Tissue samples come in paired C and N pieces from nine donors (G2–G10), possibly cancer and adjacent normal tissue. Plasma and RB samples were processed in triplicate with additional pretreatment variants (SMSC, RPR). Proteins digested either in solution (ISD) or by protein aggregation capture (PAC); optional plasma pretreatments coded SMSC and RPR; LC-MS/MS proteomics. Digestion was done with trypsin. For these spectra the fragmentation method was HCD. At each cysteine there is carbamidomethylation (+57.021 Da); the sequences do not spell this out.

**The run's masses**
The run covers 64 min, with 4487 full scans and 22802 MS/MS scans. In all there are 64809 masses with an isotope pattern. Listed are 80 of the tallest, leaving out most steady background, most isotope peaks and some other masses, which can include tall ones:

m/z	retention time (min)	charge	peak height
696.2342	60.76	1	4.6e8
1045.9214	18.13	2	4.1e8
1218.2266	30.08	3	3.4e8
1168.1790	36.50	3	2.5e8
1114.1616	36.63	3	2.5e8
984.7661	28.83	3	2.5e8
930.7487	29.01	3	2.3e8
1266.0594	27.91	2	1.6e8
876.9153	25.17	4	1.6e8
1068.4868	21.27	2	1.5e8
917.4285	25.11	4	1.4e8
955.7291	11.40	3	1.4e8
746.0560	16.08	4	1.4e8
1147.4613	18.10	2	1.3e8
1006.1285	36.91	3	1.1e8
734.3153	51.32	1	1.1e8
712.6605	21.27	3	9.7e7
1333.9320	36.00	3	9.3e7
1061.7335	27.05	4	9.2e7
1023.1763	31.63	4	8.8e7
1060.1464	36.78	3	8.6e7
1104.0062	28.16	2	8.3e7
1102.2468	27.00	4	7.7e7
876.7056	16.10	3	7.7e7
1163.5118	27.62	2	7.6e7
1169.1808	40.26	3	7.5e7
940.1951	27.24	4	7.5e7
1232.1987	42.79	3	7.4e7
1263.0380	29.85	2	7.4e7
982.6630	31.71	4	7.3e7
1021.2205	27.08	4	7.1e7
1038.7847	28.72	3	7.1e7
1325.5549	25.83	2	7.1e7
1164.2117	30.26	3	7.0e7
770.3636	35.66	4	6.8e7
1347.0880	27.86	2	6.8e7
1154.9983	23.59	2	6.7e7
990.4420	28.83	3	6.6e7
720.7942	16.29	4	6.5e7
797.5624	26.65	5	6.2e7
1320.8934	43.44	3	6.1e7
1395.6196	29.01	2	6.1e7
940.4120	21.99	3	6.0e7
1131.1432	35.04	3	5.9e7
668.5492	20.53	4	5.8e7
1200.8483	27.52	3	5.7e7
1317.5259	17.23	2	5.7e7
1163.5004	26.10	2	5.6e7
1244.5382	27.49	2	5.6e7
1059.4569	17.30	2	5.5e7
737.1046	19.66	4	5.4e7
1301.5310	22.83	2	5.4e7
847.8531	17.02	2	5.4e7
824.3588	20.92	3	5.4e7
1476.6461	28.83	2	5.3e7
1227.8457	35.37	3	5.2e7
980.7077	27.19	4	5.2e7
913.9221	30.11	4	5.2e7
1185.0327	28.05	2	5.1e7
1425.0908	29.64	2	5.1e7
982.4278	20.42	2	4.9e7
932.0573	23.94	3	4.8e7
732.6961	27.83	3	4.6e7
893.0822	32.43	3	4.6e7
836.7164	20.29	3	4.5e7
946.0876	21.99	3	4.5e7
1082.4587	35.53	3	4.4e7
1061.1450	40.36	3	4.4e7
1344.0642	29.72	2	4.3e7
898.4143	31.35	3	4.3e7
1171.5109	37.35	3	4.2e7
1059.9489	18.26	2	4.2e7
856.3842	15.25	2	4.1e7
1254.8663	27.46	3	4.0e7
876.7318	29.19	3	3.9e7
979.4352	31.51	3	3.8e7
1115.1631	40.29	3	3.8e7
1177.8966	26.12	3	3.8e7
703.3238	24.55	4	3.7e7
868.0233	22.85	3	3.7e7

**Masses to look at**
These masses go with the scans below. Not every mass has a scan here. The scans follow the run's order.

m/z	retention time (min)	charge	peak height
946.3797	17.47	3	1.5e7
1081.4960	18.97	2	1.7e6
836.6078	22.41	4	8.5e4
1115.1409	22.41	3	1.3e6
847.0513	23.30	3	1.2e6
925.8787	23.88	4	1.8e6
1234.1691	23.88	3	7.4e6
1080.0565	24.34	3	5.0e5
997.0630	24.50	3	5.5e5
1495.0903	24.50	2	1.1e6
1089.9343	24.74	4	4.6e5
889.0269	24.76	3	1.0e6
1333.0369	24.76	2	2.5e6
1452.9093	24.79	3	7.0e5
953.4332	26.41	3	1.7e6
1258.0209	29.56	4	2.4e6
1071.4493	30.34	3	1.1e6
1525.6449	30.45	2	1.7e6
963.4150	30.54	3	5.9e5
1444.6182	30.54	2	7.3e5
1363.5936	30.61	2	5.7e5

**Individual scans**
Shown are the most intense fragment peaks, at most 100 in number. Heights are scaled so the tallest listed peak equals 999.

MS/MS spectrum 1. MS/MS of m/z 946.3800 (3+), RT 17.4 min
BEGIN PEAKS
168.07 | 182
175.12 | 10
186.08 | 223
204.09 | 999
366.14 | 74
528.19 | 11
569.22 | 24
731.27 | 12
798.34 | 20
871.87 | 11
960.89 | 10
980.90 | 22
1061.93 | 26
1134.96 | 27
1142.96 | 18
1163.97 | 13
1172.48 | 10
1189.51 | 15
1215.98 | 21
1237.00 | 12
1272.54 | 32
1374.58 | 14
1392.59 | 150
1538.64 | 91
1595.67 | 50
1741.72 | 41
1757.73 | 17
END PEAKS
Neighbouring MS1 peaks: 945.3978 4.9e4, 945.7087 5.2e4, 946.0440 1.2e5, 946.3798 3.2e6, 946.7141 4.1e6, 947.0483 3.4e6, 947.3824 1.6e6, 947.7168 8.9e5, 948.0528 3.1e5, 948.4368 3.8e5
Putative IDs: unknown

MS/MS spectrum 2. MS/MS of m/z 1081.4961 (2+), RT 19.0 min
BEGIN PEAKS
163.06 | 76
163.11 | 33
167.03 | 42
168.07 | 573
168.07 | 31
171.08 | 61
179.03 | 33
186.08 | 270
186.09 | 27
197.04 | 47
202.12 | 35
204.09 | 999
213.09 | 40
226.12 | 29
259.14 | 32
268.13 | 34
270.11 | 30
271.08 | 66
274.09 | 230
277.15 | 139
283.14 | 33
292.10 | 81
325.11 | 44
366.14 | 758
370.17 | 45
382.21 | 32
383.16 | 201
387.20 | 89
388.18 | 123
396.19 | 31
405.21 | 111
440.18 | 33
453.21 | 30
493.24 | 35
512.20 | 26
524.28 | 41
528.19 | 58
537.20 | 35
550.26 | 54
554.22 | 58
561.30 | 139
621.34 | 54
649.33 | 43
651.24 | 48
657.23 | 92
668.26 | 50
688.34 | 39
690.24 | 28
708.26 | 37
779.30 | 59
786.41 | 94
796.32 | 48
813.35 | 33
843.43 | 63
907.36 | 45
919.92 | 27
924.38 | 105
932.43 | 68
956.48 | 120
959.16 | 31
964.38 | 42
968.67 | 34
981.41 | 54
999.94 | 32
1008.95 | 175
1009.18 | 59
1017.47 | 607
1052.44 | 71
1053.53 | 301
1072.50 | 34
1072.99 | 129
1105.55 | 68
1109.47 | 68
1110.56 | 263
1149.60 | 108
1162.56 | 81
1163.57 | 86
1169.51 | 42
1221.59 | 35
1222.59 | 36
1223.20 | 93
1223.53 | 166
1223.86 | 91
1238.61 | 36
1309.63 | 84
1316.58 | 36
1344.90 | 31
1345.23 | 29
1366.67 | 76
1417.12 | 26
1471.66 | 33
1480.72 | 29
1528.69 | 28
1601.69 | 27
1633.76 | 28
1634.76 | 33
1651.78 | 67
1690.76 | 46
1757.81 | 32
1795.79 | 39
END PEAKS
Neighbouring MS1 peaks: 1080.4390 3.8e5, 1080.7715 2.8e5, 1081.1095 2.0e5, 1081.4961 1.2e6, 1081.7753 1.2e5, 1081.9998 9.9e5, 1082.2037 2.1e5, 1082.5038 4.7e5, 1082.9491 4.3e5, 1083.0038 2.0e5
Putative IDs: none found

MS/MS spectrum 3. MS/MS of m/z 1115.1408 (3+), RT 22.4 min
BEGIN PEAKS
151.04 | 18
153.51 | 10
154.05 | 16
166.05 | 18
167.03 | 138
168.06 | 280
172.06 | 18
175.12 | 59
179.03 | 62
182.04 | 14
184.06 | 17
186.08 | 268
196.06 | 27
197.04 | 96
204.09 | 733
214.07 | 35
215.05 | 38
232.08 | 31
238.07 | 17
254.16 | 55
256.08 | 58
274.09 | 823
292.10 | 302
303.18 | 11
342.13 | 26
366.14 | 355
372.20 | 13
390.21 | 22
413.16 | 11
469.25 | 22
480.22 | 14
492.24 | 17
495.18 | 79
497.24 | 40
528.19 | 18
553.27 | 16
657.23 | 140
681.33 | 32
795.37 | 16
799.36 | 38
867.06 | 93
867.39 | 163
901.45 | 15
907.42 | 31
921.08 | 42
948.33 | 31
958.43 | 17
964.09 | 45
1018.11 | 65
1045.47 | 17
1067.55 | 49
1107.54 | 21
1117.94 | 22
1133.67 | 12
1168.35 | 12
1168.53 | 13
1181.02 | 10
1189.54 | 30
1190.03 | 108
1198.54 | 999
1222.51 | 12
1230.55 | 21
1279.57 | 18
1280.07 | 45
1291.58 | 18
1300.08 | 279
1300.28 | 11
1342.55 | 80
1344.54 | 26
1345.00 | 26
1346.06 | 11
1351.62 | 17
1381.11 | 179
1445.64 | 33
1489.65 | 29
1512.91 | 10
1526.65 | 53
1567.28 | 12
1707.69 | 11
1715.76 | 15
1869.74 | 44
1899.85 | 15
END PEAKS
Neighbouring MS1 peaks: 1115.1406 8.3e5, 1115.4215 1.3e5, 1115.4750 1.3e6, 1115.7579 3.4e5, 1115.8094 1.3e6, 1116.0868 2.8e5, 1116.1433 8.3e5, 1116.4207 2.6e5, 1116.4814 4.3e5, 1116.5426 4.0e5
Putative IDs:
- RPGGEPSPEGTTGQSYNQYSQR, carrying O-linked sugar of composition HexNAc1Hex1NeuAc2 (+947.323 Da) at an undetermined site (highly likely)
Peaks accounted for: oxonium HexNAc-2H2O 168.06, y1 175.12, oxonium HexNAc-H2O 186.08, oxonium HexNAc 204.09, b2 254.16, oxonium NeuAc-H2O 274.09, oxonium NeuAc 292.10, y2 303.18, oxonium HexHexNAc 366.14, y3-H2O 372.20, y3 390.21, a5 469.25, b5-NH3 480.22, b5 497.24, y4 553.27, oxonium HexHexNAcNeuAc 657.23, b7 681.33, y6 795.37, Y0^3+ 799.36, Y1^3+ 867.06, Y1^3+ M+1 867.39, b9 907.42, y7 958.43, y8 1045.47, Y0^2+ 1198.54, y10 1230.55, Y1^2+ 1300.08, b14 1351.62, y13 1489.65, b17 1715.76, y17 1899.85

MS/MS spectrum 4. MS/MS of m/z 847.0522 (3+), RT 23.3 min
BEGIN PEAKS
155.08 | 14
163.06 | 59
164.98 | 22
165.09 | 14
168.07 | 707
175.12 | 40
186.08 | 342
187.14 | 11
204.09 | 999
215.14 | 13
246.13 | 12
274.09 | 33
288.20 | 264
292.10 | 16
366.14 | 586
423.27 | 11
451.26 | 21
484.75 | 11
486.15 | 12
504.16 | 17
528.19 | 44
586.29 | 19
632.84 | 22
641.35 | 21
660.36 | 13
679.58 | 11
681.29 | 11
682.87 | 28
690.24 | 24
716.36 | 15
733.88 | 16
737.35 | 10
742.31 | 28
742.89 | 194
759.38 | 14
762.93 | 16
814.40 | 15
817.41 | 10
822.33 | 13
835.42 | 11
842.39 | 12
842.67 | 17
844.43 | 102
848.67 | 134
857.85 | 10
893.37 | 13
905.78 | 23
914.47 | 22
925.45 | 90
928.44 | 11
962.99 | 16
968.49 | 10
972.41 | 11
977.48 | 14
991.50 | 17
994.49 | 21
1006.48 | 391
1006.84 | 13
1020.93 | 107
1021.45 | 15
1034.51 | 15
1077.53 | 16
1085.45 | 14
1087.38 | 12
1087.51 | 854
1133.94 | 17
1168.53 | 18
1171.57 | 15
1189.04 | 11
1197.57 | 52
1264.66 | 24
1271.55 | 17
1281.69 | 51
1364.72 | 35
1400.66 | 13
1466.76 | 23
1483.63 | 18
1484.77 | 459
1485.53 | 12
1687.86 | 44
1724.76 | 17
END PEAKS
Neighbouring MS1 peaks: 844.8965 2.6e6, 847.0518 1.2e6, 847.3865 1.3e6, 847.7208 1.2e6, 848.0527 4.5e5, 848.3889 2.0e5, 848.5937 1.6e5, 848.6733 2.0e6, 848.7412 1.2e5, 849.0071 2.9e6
Putative IDs:
- ITVHGNGSLDIR with an N-glycan of about 1257 Da, composition not settled (highly likely)
Peaks accounted for: oxonium HexNAc-2H2O 168.07, y1 175.12, oxonium HexNAc-H2O 186.08, a2 187.14, oxonium HexNAc 204.09, b2 215.14, y2 288.20, oxonium HexHexNAc 366.14, a4 423.27, b4 451.26, y9^2+ 484.75, oxonium Hex2HexNAc 528.19, Y0^2+ 641.35, y6 660.36, Y1^2+ 742.89, y8-NH3 814.40, Y2^2+ 844.43, Y3^2+ 925.45, y9 968.49, b10 994.49, Y4^2+ 1006.48, Y5^2+ 1087.51, Y0 1281.69, Y1 1484.77

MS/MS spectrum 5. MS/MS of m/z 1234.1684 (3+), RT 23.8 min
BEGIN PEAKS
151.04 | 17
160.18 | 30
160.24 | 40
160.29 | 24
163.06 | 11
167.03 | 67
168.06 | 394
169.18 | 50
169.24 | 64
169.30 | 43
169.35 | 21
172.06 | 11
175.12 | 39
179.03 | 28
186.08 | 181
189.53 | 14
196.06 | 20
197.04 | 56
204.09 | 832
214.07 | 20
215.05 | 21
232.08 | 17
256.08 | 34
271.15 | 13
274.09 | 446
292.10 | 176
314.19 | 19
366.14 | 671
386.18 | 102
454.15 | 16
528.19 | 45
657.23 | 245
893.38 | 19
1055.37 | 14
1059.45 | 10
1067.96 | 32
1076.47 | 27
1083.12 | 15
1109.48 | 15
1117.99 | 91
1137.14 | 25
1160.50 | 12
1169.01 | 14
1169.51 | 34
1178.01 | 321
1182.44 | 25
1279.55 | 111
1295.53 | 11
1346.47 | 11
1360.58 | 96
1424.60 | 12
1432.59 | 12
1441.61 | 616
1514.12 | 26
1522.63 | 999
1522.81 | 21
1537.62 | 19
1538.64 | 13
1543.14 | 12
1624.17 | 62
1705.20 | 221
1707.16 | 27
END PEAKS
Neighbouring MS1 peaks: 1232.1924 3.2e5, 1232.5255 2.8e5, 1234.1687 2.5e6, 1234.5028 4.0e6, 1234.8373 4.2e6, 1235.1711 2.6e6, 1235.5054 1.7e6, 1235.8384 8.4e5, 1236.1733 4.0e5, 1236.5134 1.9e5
Putative IDs:
- RNDAGSYECEIQNPASAN(HexNAc3Hex4NeuAc1)R (highly likely)
Peaks accounted for: oxonium HexNAc-2H2O 168.06, y1 175.12, oxonium HexNAc-H2O 186.08, oxonium HexNAc 204.09, b2 271.15, oxonium NeuAc-H2O 274.09, oxonium NeuAc 292.10, oxonium HexHexNAc 366.14, b3 386.18, oxonium Hex2HexNAc 528.19, oxonium HexHexNAcNeuAc 657.23, b8 893.38, Y0^2+ 1076.47, Y1^2+ 1178.01, b10 1182.44, Y2^2+ 1279.55, b11 1295.53, Y3^2+ 1360.58, Y4^2+ 1441.61, Y5^2+ 1522.63, b13 1537.62

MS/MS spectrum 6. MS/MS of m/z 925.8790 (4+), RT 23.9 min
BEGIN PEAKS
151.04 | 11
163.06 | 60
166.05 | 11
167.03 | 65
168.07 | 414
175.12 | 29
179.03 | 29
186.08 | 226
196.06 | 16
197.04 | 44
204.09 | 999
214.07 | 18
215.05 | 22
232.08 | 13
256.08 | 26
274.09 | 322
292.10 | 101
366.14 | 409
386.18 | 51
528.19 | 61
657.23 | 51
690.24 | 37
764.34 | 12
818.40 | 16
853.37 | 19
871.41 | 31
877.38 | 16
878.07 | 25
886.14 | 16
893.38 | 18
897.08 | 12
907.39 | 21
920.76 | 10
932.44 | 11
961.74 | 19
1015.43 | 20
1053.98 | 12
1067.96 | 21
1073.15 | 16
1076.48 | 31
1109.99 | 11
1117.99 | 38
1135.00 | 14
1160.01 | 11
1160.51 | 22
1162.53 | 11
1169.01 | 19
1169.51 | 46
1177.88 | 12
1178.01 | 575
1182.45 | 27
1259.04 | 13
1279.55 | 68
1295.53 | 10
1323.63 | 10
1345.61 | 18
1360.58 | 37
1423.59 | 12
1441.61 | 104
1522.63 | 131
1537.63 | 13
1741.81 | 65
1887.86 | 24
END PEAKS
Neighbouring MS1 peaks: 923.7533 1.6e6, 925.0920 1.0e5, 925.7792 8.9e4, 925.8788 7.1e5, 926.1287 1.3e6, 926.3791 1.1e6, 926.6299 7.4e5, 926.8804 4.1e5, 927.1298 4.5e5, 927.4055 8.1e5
Putative IDs:
- RNDAGSYECEIQNPASAN(HexNAc3Hex4NeuAc1)R (highly likely)
Peaks accounted for: oxonium HexNAc-2H2O 168.07, y1 175.12, oxonium HexNAc-H2O 186.08, oxonium HexNAc 204.09, oxonium NeuAc-H2O 274.09, oxonium NeuAc 292.10, oxonium HexHexNAc 366.14, b3 386.18, oxonium Hex2HexNAc 528.19, oxonium HexHexNAcNeuAc 657.23, b7 764.34, b15^2+ 853.37, b8 893.38, Y3^3+ 907.39, Y5^3+ 1015.43, Y0^2+ 1076.48, Y1^2+ 1178.01, b10 1182.45, Y2^2+ 1279.55, b11 1295.53, Y3^2+ 1360.58, b12 1423.59, Y4^2+ 1441.61, Y5^2+ 1522.63, b13 1537.63

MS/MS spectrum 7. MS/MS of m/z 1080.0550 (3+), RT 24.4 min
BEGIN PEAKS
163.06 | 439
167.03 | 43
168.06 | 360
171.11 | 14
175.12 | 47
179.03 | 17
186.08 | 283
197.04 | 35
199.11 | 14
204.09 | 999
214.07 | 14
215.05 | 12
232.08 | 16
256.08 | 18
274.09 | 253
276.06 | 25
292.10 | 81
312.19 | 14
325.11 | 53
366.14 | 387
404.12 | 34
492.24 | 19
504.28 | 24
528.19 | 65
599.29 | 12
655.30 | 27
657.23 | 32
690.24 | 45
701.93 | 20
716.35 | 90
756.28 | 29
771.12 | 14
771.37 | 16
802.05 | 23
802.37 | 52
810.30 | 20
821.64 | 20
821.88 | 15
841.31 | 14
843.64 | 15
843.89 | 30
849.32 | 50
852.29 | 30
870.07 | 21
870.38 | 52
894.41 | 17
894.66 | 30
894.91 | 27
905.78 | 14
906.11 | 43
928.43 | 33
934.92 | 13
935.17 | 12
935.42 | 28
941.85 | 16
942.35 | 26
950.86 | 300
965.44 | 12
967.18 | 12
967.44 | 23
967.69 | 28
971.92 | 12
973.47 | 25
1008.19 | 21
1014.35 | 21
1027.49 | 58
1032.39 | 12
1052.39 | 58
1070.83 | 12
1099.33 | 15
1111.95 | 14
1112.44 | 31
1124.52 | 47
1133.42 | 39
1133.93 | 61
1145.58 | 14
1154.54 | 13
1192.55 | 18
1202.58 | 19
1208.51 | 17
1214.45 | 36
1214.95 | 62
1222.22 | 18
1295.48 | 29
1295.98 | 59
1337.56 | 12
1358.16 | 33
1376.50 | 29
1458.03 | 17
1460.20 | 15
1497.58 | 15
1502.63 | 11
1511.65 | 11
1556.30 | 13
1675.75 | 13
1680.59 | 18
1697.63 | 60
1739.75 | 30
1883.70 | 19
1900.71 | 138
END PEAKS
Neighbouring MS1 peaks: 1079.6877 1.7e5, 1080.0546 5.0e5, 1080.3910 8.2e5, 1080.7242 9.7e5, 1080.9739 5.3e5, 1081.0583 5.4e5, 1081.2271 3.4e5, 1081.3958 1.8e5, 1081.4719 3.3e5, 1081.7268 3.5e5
Putative IDs:
- CDQCEENYFYNR, glycosylated (about 1541 Da of glycan, composition uncertain) (highly likely)
Peaks accounted for: oxonium HexNAc-2H2O 168.06, y1 175.12, oxonium HexNAc-H2O 186.08, oxonium HexNAc 204.09, b2 276.06, oxonium HexHexNAc 366.14, b3 404.12, oxonium Hex2HexNAc 528.19, y4 599.29, Y2^3+ 701.93, Y0^2+ 849.32, Y1^2+ 950.86, Y2^2+ 1052.39, b8 1099.33, Y3^2+ 1133.42, Y3^2+ M+1 1133.93, Y4^2+ 1214.45, Y4^2+ M+1 1214.95, Y5^2+ 1295.48, Y5^2+ M+1 1295.98, Y0 1697.63, Y1 1900.71

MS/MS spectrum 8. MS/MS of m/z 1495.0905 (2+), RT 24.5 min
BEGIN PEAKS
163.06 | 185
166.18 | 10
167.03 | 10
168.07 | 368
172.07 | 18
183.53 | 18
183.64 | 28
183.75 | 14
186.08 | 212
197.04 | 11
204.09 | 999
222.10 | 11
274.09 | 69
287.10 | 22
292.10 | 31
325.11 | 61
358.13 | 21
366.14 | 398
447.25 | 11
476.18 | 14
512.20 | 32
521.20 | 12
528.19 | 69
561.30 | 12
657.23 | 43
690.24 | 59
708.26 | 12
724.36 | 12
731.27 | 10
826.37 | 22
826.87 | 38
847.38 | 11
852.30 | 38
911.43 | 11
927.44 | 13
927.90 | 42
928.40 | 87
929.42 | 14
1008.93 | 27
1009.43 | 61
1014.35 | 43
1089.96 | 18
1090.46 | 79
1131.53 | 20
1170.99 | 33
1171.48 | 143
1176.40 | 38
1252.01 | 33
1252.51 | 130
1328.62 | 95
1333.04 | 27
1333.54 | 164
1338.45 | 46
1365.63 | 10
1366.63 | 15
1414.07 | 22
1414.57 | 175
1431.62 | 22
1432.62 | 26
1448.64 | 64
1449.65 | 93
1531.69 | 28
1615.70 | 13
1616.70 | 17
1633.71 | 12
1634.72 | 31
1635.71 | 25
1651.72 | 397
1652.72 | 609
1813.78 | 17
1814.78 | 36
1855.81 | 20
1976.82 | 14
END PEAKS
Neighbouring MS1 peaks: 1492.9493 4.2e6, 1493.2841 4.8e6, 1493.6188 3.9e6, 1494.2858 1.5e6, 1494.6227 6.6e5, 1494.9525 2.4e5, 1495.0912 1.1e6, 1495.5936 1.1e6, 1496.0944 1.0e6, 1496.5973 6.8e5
Putative IDs:
- NGDAYGFYNNSVK carrying about 1541 Da of N-glycan of unsettled composition (highly likely)
Peaks accounted for: oxonium HexNAc-2H2O 168.07, b2 172.07, oxonium HexNAc-H2O 186.08, oxonium HexNAc 204.09, b3 287.10, b4 358.13, oxonium HexHexNAc 366.14, y4 447.25, b5 521.20, oxonium Hex2HexNAc 528.19, y5 561.30, b7-NH3 708.26, y6 724.36, Y1^2+ 826.37, Y1^2+ M+1 826.87, y8-NH3 911.43, Y2^2+ 927.90, Y2^2+ M+1 928.40, Y3^2+ 1008.93, Y3^2+ M+1 1009.43, Y4^2+ 1089.96, Y5^2+ 1170.99, Y0 1448.64, Y0 M+1 1449.65, Y1 1651.72, Y1 M+1 1652.72

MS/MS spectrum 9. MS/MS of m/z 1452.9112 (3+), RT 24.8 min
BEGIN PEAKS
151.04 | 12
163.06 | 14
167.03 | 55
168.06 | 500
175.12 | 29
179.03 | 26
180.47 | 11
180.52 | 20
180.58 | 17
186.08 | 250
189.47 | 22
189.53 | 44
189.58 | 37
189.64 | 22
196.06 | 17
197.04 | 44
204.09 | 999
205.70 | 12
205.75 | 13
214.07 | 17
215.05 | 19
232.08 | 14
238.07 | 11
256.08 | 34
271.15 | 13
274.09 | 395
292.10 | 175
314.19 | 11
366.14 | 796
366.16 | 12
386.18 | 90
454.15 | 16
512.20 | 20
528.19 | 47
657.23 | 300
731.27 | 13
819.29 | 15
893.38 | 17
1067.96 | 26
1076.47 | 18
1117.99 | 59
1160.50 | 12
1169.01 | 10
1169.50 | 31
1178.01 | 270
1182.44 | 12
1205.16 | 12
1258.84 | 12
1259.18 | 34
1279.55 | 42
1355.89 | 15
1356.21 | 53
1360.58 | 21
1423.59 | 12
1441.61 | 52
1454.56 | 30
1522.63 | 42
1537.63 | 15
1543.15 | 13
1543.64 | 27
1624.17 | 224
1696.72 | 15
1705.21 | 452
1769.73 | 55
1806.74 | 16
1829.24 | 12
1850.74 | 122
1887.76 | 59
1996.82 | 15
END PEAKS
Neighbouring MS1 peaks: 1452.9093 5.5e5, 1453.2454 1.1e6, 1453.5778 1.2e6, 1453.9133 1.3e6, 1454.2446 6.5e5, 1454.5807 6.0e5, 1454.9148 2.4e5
Putative IDs:
- RNDAGSYECEIQNPASANR, glycosylated (about 2205 Da of glycan, composition uncertain) (highly likely)
Peaks accounted for: oxonium HexNAc-2H2O 168.06, y1 175.12, oxonium HexNAc-H2O 186.08, oxonium HexNAc 204.09, b2 271.15, oxonium NeuAc-H2O 274.09, oxonium NeuAc 292.10, oxonium HexHexNAc 366.14, b3 386.18, oxonium Hex2HexNAc 528.19, oxonium HexHexNAcNeuAc 657.23, b8 893.38, Y0^2+ 1076.47, Y1^2+ 1178.01, b10 1182.44, Y2^2+ 1279.55, Y3^2+ 1360.58, b12 1423.59, Y4^2+ 1441.61, Y5^2+ 1522.63, b13 1537.63

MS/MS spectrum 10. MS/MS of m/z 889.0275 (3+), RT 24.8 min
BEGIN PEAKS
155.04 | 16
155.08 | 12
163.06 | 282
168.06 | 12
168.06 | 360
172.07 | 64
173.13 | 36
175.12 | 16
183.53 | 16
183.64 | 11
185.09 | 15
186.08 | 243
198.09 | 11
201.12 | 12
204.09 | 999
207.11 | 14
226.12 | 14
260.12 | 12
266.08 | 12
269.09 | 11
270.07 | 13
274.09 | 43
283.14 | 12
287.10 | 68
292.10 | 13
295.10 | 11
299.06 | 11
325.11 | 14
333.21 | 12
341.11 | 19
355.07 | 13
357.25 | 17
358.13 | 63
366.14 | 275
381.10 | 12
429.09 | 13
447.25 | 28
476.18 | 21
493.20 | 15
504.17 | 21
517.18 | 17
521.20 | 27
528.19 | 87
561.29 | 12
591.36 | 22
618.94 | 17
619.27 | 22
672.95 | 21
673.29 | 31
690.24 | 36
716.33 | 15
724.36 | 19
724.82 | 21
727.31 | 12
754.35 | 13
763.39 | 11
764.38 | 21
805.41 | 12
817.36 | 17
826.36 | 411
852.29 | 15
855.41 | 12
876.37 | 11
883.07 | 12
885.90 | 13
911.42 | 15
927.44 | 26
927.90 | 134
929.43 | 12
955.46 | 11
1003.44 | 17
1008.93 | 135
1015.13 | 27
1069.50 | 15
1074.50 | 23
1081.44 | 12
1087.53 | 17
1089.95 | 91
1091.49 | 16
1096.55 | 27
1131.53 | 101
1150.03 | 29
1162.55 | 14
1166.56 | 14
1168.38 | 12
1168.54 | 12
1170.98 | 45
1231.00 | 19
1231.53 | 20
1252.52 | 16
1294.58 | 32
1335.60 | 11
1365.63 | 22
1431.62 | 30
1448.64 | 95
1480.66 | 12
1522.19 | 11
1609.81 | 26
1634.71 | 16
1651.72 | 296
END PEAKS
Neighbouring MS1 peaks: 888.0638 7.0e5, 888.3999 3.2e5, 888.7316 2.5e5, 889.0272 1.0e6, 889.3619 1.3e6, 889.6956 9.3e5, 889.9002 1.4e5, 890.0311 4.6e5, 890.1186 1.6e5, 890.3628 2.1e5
Putative IDs:
- NGDAYGFYNNSVK with an N-glycan of about 1216 Da, composition not settled (highly likely)
Peaks accounted for: b2-NH3 155.04, oxonium HexNAc-2H2O 168.06, b2 172.07, oxonium HexNAc-H2O 186.08, oxonium HexNAc 204.09, b3-H2O 269.09, b3-NH3 270.07, b3 287.10, y3 333.21, b4-NH3 341.11, b4 358.13, oxonium HexHexNAc 366.14, y4 447.25, a5 493.20, b5-NH3 504.17, b5 521.20, oxonium Hex2HexNAc 528.19, y5 561.29, Y2^3+ 618.94, Y2^3+ M+1 619.27, Y3^3+ 672.95, Y3^3+ M+1 673.29, y6 724.36, Y0^2+ 724.82, Y1^2+ 826.36, y8-NH3 911.42, Y2^2+ 927.90, Y3^2+ 1008.93, Y4^2+ 1089.95, y10 1162.55, Y5^2+ 1170.98, Y0 1448.64, Y1 1651.72

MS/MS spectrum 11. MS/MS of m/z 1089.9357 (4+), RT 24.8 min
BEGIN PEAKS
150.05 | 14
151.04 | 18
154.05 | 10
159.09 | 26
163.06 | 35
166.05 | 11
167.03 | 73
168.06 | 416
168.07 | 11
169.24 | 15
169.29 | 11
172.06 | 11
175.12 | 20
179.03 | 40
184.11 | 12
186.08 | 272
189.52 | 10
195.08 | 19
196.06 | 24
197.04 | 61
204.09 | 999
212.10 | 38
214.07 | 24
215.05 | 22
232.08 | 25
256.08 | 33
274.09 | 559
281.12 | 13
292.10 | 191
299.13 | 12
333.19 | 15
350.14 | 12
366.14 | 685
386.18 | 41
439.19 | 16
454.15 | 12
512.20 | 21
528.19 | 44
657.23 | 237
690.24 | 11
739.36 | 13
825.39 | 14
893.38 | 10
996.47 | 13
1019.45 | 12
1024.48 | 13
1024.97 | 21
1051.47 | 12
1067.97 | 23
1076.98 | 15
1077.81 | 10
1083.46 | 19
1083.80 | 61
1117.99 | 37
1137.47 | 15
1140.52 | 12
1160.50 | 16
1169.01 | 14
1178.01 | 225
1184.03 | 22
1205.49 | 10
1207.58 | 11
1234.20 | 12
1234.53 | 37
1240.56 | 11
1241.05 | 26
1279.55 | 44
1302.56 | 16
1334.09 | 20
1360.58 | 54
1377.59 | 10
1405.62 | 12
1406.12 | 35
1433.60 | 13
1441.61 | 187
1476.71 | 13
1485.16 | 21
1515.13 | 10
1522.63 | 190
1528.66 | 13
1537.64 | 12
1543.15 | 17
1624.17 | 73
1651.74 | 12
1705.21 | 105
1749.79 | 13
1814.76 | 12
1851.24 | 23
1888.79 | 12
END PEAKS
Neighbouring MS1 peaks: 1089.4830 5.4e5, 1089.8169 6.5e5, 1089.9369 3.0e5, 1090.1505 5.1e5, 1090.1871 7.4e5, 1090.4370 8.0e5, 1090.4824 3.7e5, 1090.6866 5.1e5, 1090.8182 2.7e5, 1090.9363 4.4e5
Putative IDs:
- RNDAGSYECEIQNPASANR, glycosylated (about 2205 Da of glycan, composition uncertain) (highly likely)
Peaks accounted for: oxonium HexNAc-2H2O 168.06, y1 175.12, int(NP-CO) 184.11, oxonium HexNAc-H2O 186.08, oxonium HexNAc 204.09, int(NP) 212.10, oxonium NeuAc-H2O 274.09, oxonium NeuAc 292.10, oxonium HexHexNAc 366.14, b3 386.18, oxonium Hex2HexNAc 528.19, oxonium HexHexNAcNeuAc 657.23, b8 893.38, Y1^2+ 1178.01, Y2^2+ 1279.55, Y3^2+ 1360.58, Y4^2+ 1441.61, Y5^2+ 1522.63, b13 1537.64

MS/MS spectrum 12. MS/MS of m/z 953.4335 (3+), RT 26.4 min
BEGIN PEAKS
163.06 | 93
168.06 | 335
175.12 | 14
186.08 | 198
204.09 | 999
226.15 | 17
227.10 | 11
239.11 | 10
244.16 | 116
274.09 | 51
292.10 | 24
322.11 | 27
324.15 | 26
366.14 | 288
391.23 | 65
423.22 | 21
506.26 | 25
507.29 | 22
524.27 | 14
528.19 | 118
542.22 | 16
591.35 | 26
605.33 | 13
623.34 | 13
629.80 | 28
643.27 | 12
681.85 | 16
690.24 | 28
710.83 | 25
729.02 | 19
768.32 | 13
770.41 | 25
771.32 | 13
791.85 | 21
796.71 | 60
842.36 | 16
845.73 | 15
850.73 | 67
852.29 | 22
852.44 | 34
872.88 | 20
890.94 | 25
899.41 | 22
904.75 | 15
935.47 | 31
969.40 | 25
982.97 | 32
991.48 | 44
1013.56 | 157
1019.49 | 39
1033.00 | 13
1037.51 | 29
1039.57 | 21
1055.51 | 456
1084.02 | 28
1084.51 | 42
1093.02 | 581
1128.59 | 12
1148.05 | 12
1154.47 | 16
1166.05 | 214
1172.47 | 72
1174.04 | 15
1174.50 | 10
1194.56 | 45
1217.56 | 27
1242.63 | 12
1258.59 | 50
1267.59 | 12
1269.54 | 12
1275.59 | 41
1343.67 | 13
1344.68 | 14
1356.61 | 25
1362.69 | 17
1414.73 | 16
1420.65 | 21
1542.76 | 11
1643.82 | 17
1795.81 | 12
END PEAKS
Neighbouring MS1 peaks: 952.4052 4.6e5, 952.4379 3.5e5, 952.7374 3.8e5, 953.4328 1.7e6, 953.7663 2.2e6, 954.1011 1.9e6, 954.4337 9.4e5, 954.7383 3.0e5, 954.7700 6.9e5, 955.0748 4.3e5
Putative IDs:
- SNHTQATNDPPEVTVFPK plus an N-glycan near 876 Da; its composition is open (highly likely)
Peaks accounted for: oxonium HexNAc-2H2O 168.06, oxonium HexNAc-H2O 186.08, oxonium HexNAc 204.09, y2-H2O 226.15, int(PE) 227.10, int(HT) 239.11, y2 244.16, b3-NH3 322.11, int(PPE) 324.15, oxonium HexHexNAc 366.14, y3 391.23, int(PPEV) 423.22, y9^2+ 507.29, int(PPEVT) 524.27, oxonium Hex2HexNAc 528.19, y5 591.35, int(PPEVTV) 623.34, Y1^3+ 729.02, Y2^3+ 796.71, Y3^3+ 850.73, y16^2+ 890.94, Y4^3+ 904.75, b9 969.40, Y0^2+ 991.48, y9 1013.56, Y1^2+ 1093.02, y10 1128.59, Y1+Fuc^2+ 1166.05, Y2^2+ 1194.56, y11 1242.63, Y2+Fuc^2+ 1267.59, Y3^2+ 1275.59, y12 1343.67, y12 M+1 1344.68, Y4^2+ 1356.61, y13 1414.73, y14 1542.76, y15 1643.82

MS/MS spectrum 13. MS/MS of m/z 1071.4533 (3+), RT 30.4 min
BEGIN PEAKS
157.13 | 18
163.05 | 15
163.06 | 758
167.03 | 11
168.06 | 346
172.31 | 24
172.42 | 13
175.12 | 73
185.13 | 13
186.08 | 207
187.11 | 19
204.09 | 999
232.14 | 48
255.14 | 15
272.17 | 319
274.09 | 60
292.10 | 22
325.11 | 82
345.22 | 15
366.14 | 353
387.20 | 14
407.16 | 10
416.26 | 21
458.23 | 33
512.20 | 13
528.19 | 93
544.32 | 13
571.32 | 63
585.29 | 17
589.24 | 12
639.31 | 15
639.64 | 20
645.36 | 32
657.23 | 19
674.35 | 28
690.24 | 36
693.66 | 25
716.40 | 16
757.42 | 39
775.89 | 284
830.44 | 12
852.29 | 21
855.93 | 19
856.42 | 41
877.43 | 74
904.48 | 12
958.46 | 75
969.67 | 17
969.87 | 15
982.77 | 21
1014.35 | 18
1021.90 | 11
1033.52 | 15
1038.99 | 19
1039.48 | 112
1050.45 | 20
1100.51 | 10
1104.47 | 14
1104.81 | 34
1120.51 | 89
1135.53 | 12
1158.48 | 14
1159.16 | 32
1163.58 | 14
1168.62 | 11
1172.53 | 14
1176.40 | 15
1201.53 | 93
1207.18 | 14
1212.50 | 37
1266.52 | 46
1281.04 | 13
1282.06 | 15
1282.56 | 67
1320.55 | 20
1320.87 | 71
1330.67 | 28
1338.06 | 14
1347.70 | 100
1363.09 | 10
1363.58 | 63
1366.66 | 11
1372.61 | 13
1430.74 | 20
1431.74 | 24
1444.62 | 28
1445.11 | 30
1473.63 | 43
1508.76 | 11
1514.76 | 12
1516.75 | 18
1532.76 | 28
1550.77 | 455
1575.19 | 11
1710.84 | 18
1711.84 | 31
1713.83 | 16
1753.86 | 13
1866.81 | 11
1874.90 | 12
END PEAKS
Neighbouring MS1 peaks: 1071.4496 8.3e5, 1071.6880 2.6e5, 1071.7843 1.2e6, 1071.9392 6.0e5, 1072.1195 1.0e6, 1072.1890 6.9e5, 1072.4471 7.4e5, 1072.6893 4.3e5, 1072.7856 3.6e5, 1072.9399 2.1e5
Putative IDs:
- ALGFENATQALGR, glycosylated (about 1865 Da of glycan, composition uncertain) (highly likely)
Peaks accounted for: a2 157.13, oxonium HexNAc-2H2O 168.06, y1 175.12, b2 185.13, oxonium HexNAc-H2O 186.08, oxonium HexNAc 204.09, y2 232.14, y3 345.22, oxonium HexHexNAc 366.14, y4 416.26, oxonium Hex2HexNAc 528.19, y5 544.32, Y2^3+ 585.29, Y3^3+ 639.31, Y3^3+ M+1 639.64, y6 645.36, Y0^2+ 674.35, y7 716.40, Y1^2+ 775.89, y8 830.44, Y2^2+ 877.43, Y3^2+ 958.46, Y4^2+ 1039.48, Y5^2+ 1120.51, y11 1163.58, Y0 1347.70, Y1 1550.77, Y2 1753.86

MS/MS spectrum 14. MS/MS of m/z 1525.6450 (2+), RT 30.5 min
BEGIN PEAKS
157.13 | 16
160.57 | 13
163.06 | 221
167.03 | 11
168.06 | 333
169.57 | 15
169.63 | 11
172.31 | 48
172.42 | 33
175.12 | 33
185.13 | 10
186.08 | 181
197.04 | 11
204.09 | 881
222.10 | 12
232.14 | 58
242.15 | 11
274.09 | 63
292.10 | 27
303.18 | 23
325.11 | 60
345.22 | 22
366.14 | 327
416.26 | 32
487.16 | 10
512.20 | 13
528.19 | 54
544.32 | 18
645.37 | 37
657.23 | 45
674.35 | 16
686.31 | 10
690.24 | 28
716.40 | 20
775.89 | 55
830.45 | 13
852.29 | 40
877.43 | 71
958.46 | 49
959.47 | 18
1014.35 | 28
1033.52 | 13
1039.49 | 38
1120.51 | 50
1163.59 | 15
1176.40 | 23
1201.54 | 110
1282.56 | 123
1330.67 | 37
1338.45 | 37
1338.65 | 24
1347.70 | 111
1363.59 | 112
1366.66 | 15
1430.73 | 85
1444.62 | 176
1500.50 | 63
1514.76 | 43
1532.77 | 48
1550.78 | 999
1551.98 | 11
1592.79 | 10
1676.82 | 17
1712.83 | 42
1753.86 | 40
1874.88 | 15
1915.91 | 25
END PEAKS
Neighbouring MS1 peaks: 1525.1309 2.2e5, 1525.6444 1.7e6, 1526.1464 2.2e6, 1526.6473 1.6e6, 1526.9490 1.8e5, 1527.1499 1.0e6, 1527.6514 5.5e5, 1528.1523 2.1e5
Putative IDs:
- ALGFENATQALGR carrying about 1703 Da of N-glycan of unsettled composition (highly likely)
Peaks accounted for: a2 157.13, oxonium HexNAc-2H2O 168.06, y1 175.12, b2 185.13, oxonium HexNAc-H2O 186.08, oxonium HexNAc 204.09, y2 232.14, b3 242.15, y3 345.22, oxonium HexHexNAc 366.14, y4 416.26, oxonium Hex2HexNAc 528.19, y5 544.32, y6 645.37, Y0^2+ 674.35, b7-NH3 686.31, y7 716.40, Y1^2+ 775.89, y8 830.45, Y2^2+ 877.43, Y3^2+ 958.46, Y4^2+ 1039.49, Y5^2+ 1120.51, Y0 1347.70, Y1 1550.78, Y2 1753.86, Y3 1915.91

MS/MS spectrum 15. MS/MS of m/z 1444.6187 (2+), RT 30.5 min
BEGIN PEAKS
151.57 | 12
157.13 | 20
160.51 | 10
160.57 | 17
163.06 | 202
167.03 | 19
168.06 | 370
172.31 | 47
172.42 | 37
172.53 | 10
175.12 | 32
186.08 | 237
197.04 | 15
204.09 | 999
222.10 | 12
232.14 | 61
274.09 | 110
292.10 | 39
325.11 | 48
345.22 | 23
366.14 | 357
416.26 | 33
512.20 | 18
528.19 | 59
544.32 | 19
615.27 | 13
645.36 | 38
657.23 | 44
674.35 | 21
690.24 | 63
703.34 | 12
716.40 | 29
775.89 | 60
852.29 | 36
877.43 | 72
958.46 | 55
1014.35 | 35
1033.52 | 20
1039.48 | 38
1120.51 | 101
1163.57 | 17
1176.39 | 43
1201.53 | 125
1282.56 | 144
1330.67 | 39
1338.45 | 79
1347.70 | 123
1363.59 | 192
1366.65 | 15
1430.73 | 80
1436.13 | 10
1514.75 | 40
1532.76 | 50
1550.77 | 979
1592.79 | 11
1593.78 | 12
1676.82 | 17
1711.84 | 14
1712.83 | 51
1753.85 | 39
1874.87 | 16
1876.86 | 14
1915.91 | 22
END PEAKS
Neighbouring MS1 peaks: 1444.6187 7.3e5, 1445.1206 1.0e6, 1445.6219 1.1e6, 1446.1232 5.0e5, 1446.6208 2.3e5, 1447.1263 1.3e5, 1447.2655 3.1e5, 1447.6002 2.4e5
Putative IDs:
- ALGFENATQALGR plus an N-glycan near 1541 Da; its composition is open (highly likely)
Peaks accounted for: a2 157.13, oxonium HexNAc-2H2O 168.06, y1 175.12, oxonium HexNAc-H2O 186.08, oxonium HexNAc 204.09, y2 232.14, y3 345.22, oxonium HexHexNAc 366.14, y4 416.26, oxonium Hex2HexNAc 528.19, y5 544.32, b6-NH3 615.27, y6 645.36, Y0^2+ 674.35, b7 703.34, y7 716.40, Y1^2+ 775.89, Y2^2+ 877.43, Y3^2+ 958.46, Y4^2+ 1039.48, Y5^2+ 1120.51, y11 1163.57, Y0 1347.70, Y1 1550.77, Y2 1753.85, Y3 1915.91

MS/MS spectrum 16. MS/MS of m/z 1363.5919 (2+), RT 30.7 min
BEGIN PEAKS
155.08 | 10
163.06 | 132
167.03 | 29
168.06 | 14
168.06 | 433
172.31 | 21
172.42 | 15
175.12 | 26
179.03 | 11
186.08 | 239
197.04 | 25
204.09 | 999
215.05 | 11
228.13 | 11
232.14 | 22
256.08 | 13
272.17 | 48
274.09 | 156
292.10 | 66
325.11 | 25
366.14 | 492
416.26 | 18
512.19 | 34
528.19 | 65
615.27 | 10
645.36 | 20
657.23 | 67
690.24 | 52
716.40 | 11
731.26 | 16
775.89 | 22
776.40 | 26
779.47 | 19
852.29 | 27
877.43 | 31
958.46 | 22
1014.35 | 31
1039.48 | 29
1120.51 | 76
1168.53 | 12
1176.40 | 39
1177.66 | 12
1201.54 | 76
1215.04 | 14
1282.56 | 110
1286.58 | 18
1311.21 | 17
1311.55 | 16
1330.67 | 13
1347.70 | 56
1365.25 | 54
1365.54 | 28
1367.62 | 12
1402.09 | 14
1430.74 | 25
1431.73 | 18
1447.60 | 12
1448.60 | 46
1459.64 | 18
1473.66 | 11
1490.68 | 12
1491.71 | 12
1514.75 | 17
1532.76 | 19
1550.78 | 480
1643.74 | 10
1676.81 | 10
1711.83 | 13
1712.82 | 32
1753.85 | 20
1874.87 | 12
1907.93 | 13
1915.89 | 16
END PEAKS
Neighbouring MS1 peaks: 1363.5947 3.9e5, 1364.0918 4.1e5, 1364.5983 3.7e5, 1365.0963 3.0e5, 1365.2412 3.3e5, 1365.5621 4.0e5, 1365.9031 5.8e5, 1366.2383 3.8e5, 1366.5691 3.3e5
Putative IDs:
- ALGFENATQALGR, glycosylated (about 1378 Da of glycan, composition uncertain) (highly likely)
Peaks accounted for: oxonium HexNAc-2H2O 168.06, y1 175.12, oxonium HexNAc-H2O 186.08, oxonium HexNAc 204.09, y2 232.14, oxonium HexHexNAc 366.14, y4 416.26, oxonium Hex2HexNAc 528.19, b6-NH3 615.27, y6 645.36, y7 716.40, Y1^2+ 775.89, Y1^2+ M+1 776.40, Y2^2+ 877.43, Y3^2+ 958.46, Y4^2+ 1039.48, Y5^2+ 1120.51, Y0 1347.70, Y1 1550.78, Y2 1753.85, Y3 1915.89

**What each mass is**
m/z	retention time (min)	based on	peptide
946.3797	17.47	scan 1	no label
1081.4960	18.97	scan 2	no label
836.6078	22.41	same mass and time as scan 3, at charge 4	RPGGEPSPEGTTGQSYNQYSQR + O-linked sugar of composition HexNAc1Hex1NeuAc2 (+947.323 Da) (site open)
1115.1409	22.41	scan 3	RPGGEPSPEGTTGQSYNQYSQR with O-linked sugar of composition HexNAc1Hex1NeuAc2 (+947.323 Da) (unlocalised)
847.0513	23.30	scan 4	ITVHGNGSLDIR plus an N-glycan near 1257 Da; its composition is open
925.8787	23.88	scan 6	RNDAGSYECEIQNPASAN(HexNAc3Hex4NeuAc1)R
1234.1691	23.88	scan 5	RNDAGSYECEIQNPASAN(HexNAc3Hex4NeuAc1)R
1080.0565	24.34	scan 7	CDQCEENYFYNR, glycosylated (about 1541 Da of glycan, composition uncertain)
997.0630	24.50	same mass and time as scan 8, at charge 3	NGDAYGFYNNSVK carrying about 1541 Da of N-glycan of unsettled composition
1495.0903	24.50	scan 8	NGDAYGFYNNSVK carrying about 1541 Da of N-glycan of unsettled composition
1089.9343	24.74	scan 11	RNDAGSYECEIQNPASANR with an N-glycan of about 2205 Da, composition not settled
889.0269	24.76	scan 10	NGDAYGFYNNSVK plus an N-glycan near 1216 Da; its composition is open
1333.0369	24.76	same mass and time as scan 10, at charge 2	NGDAYGFYNNSVK carrying about 1216 Da of N-glycan of unsettled composition
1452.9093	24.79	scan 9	RNDAGSYECEIQNPASANR carrying about 2205 Da of N-glycan of unsettled composition
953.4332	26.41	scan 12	SNHTQATNDPPEVTVFPK with an N-glycan of about 876 Da, composition not settled
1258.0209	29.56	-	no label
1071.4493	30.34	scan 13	ALGFENATQALGR, glycosylated (about 1865 Da of glycan, composition uncertain)
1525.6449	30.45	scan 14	ALGFENATQALGR carrying about 1703 Da of N-glycan of unsettled composition
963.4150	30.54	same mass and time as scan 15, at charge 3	ALGFENATQALGR, glycosylated (about 1541 Da of glycan, composition uncertain)
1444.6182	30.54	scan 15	ALGFENATQALGR carrying about 1541 Da of N-glycan of unsettled composition
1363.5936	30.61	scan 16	ALGFENATQALGR with an N-glycan of about 1378 Da, composition not settled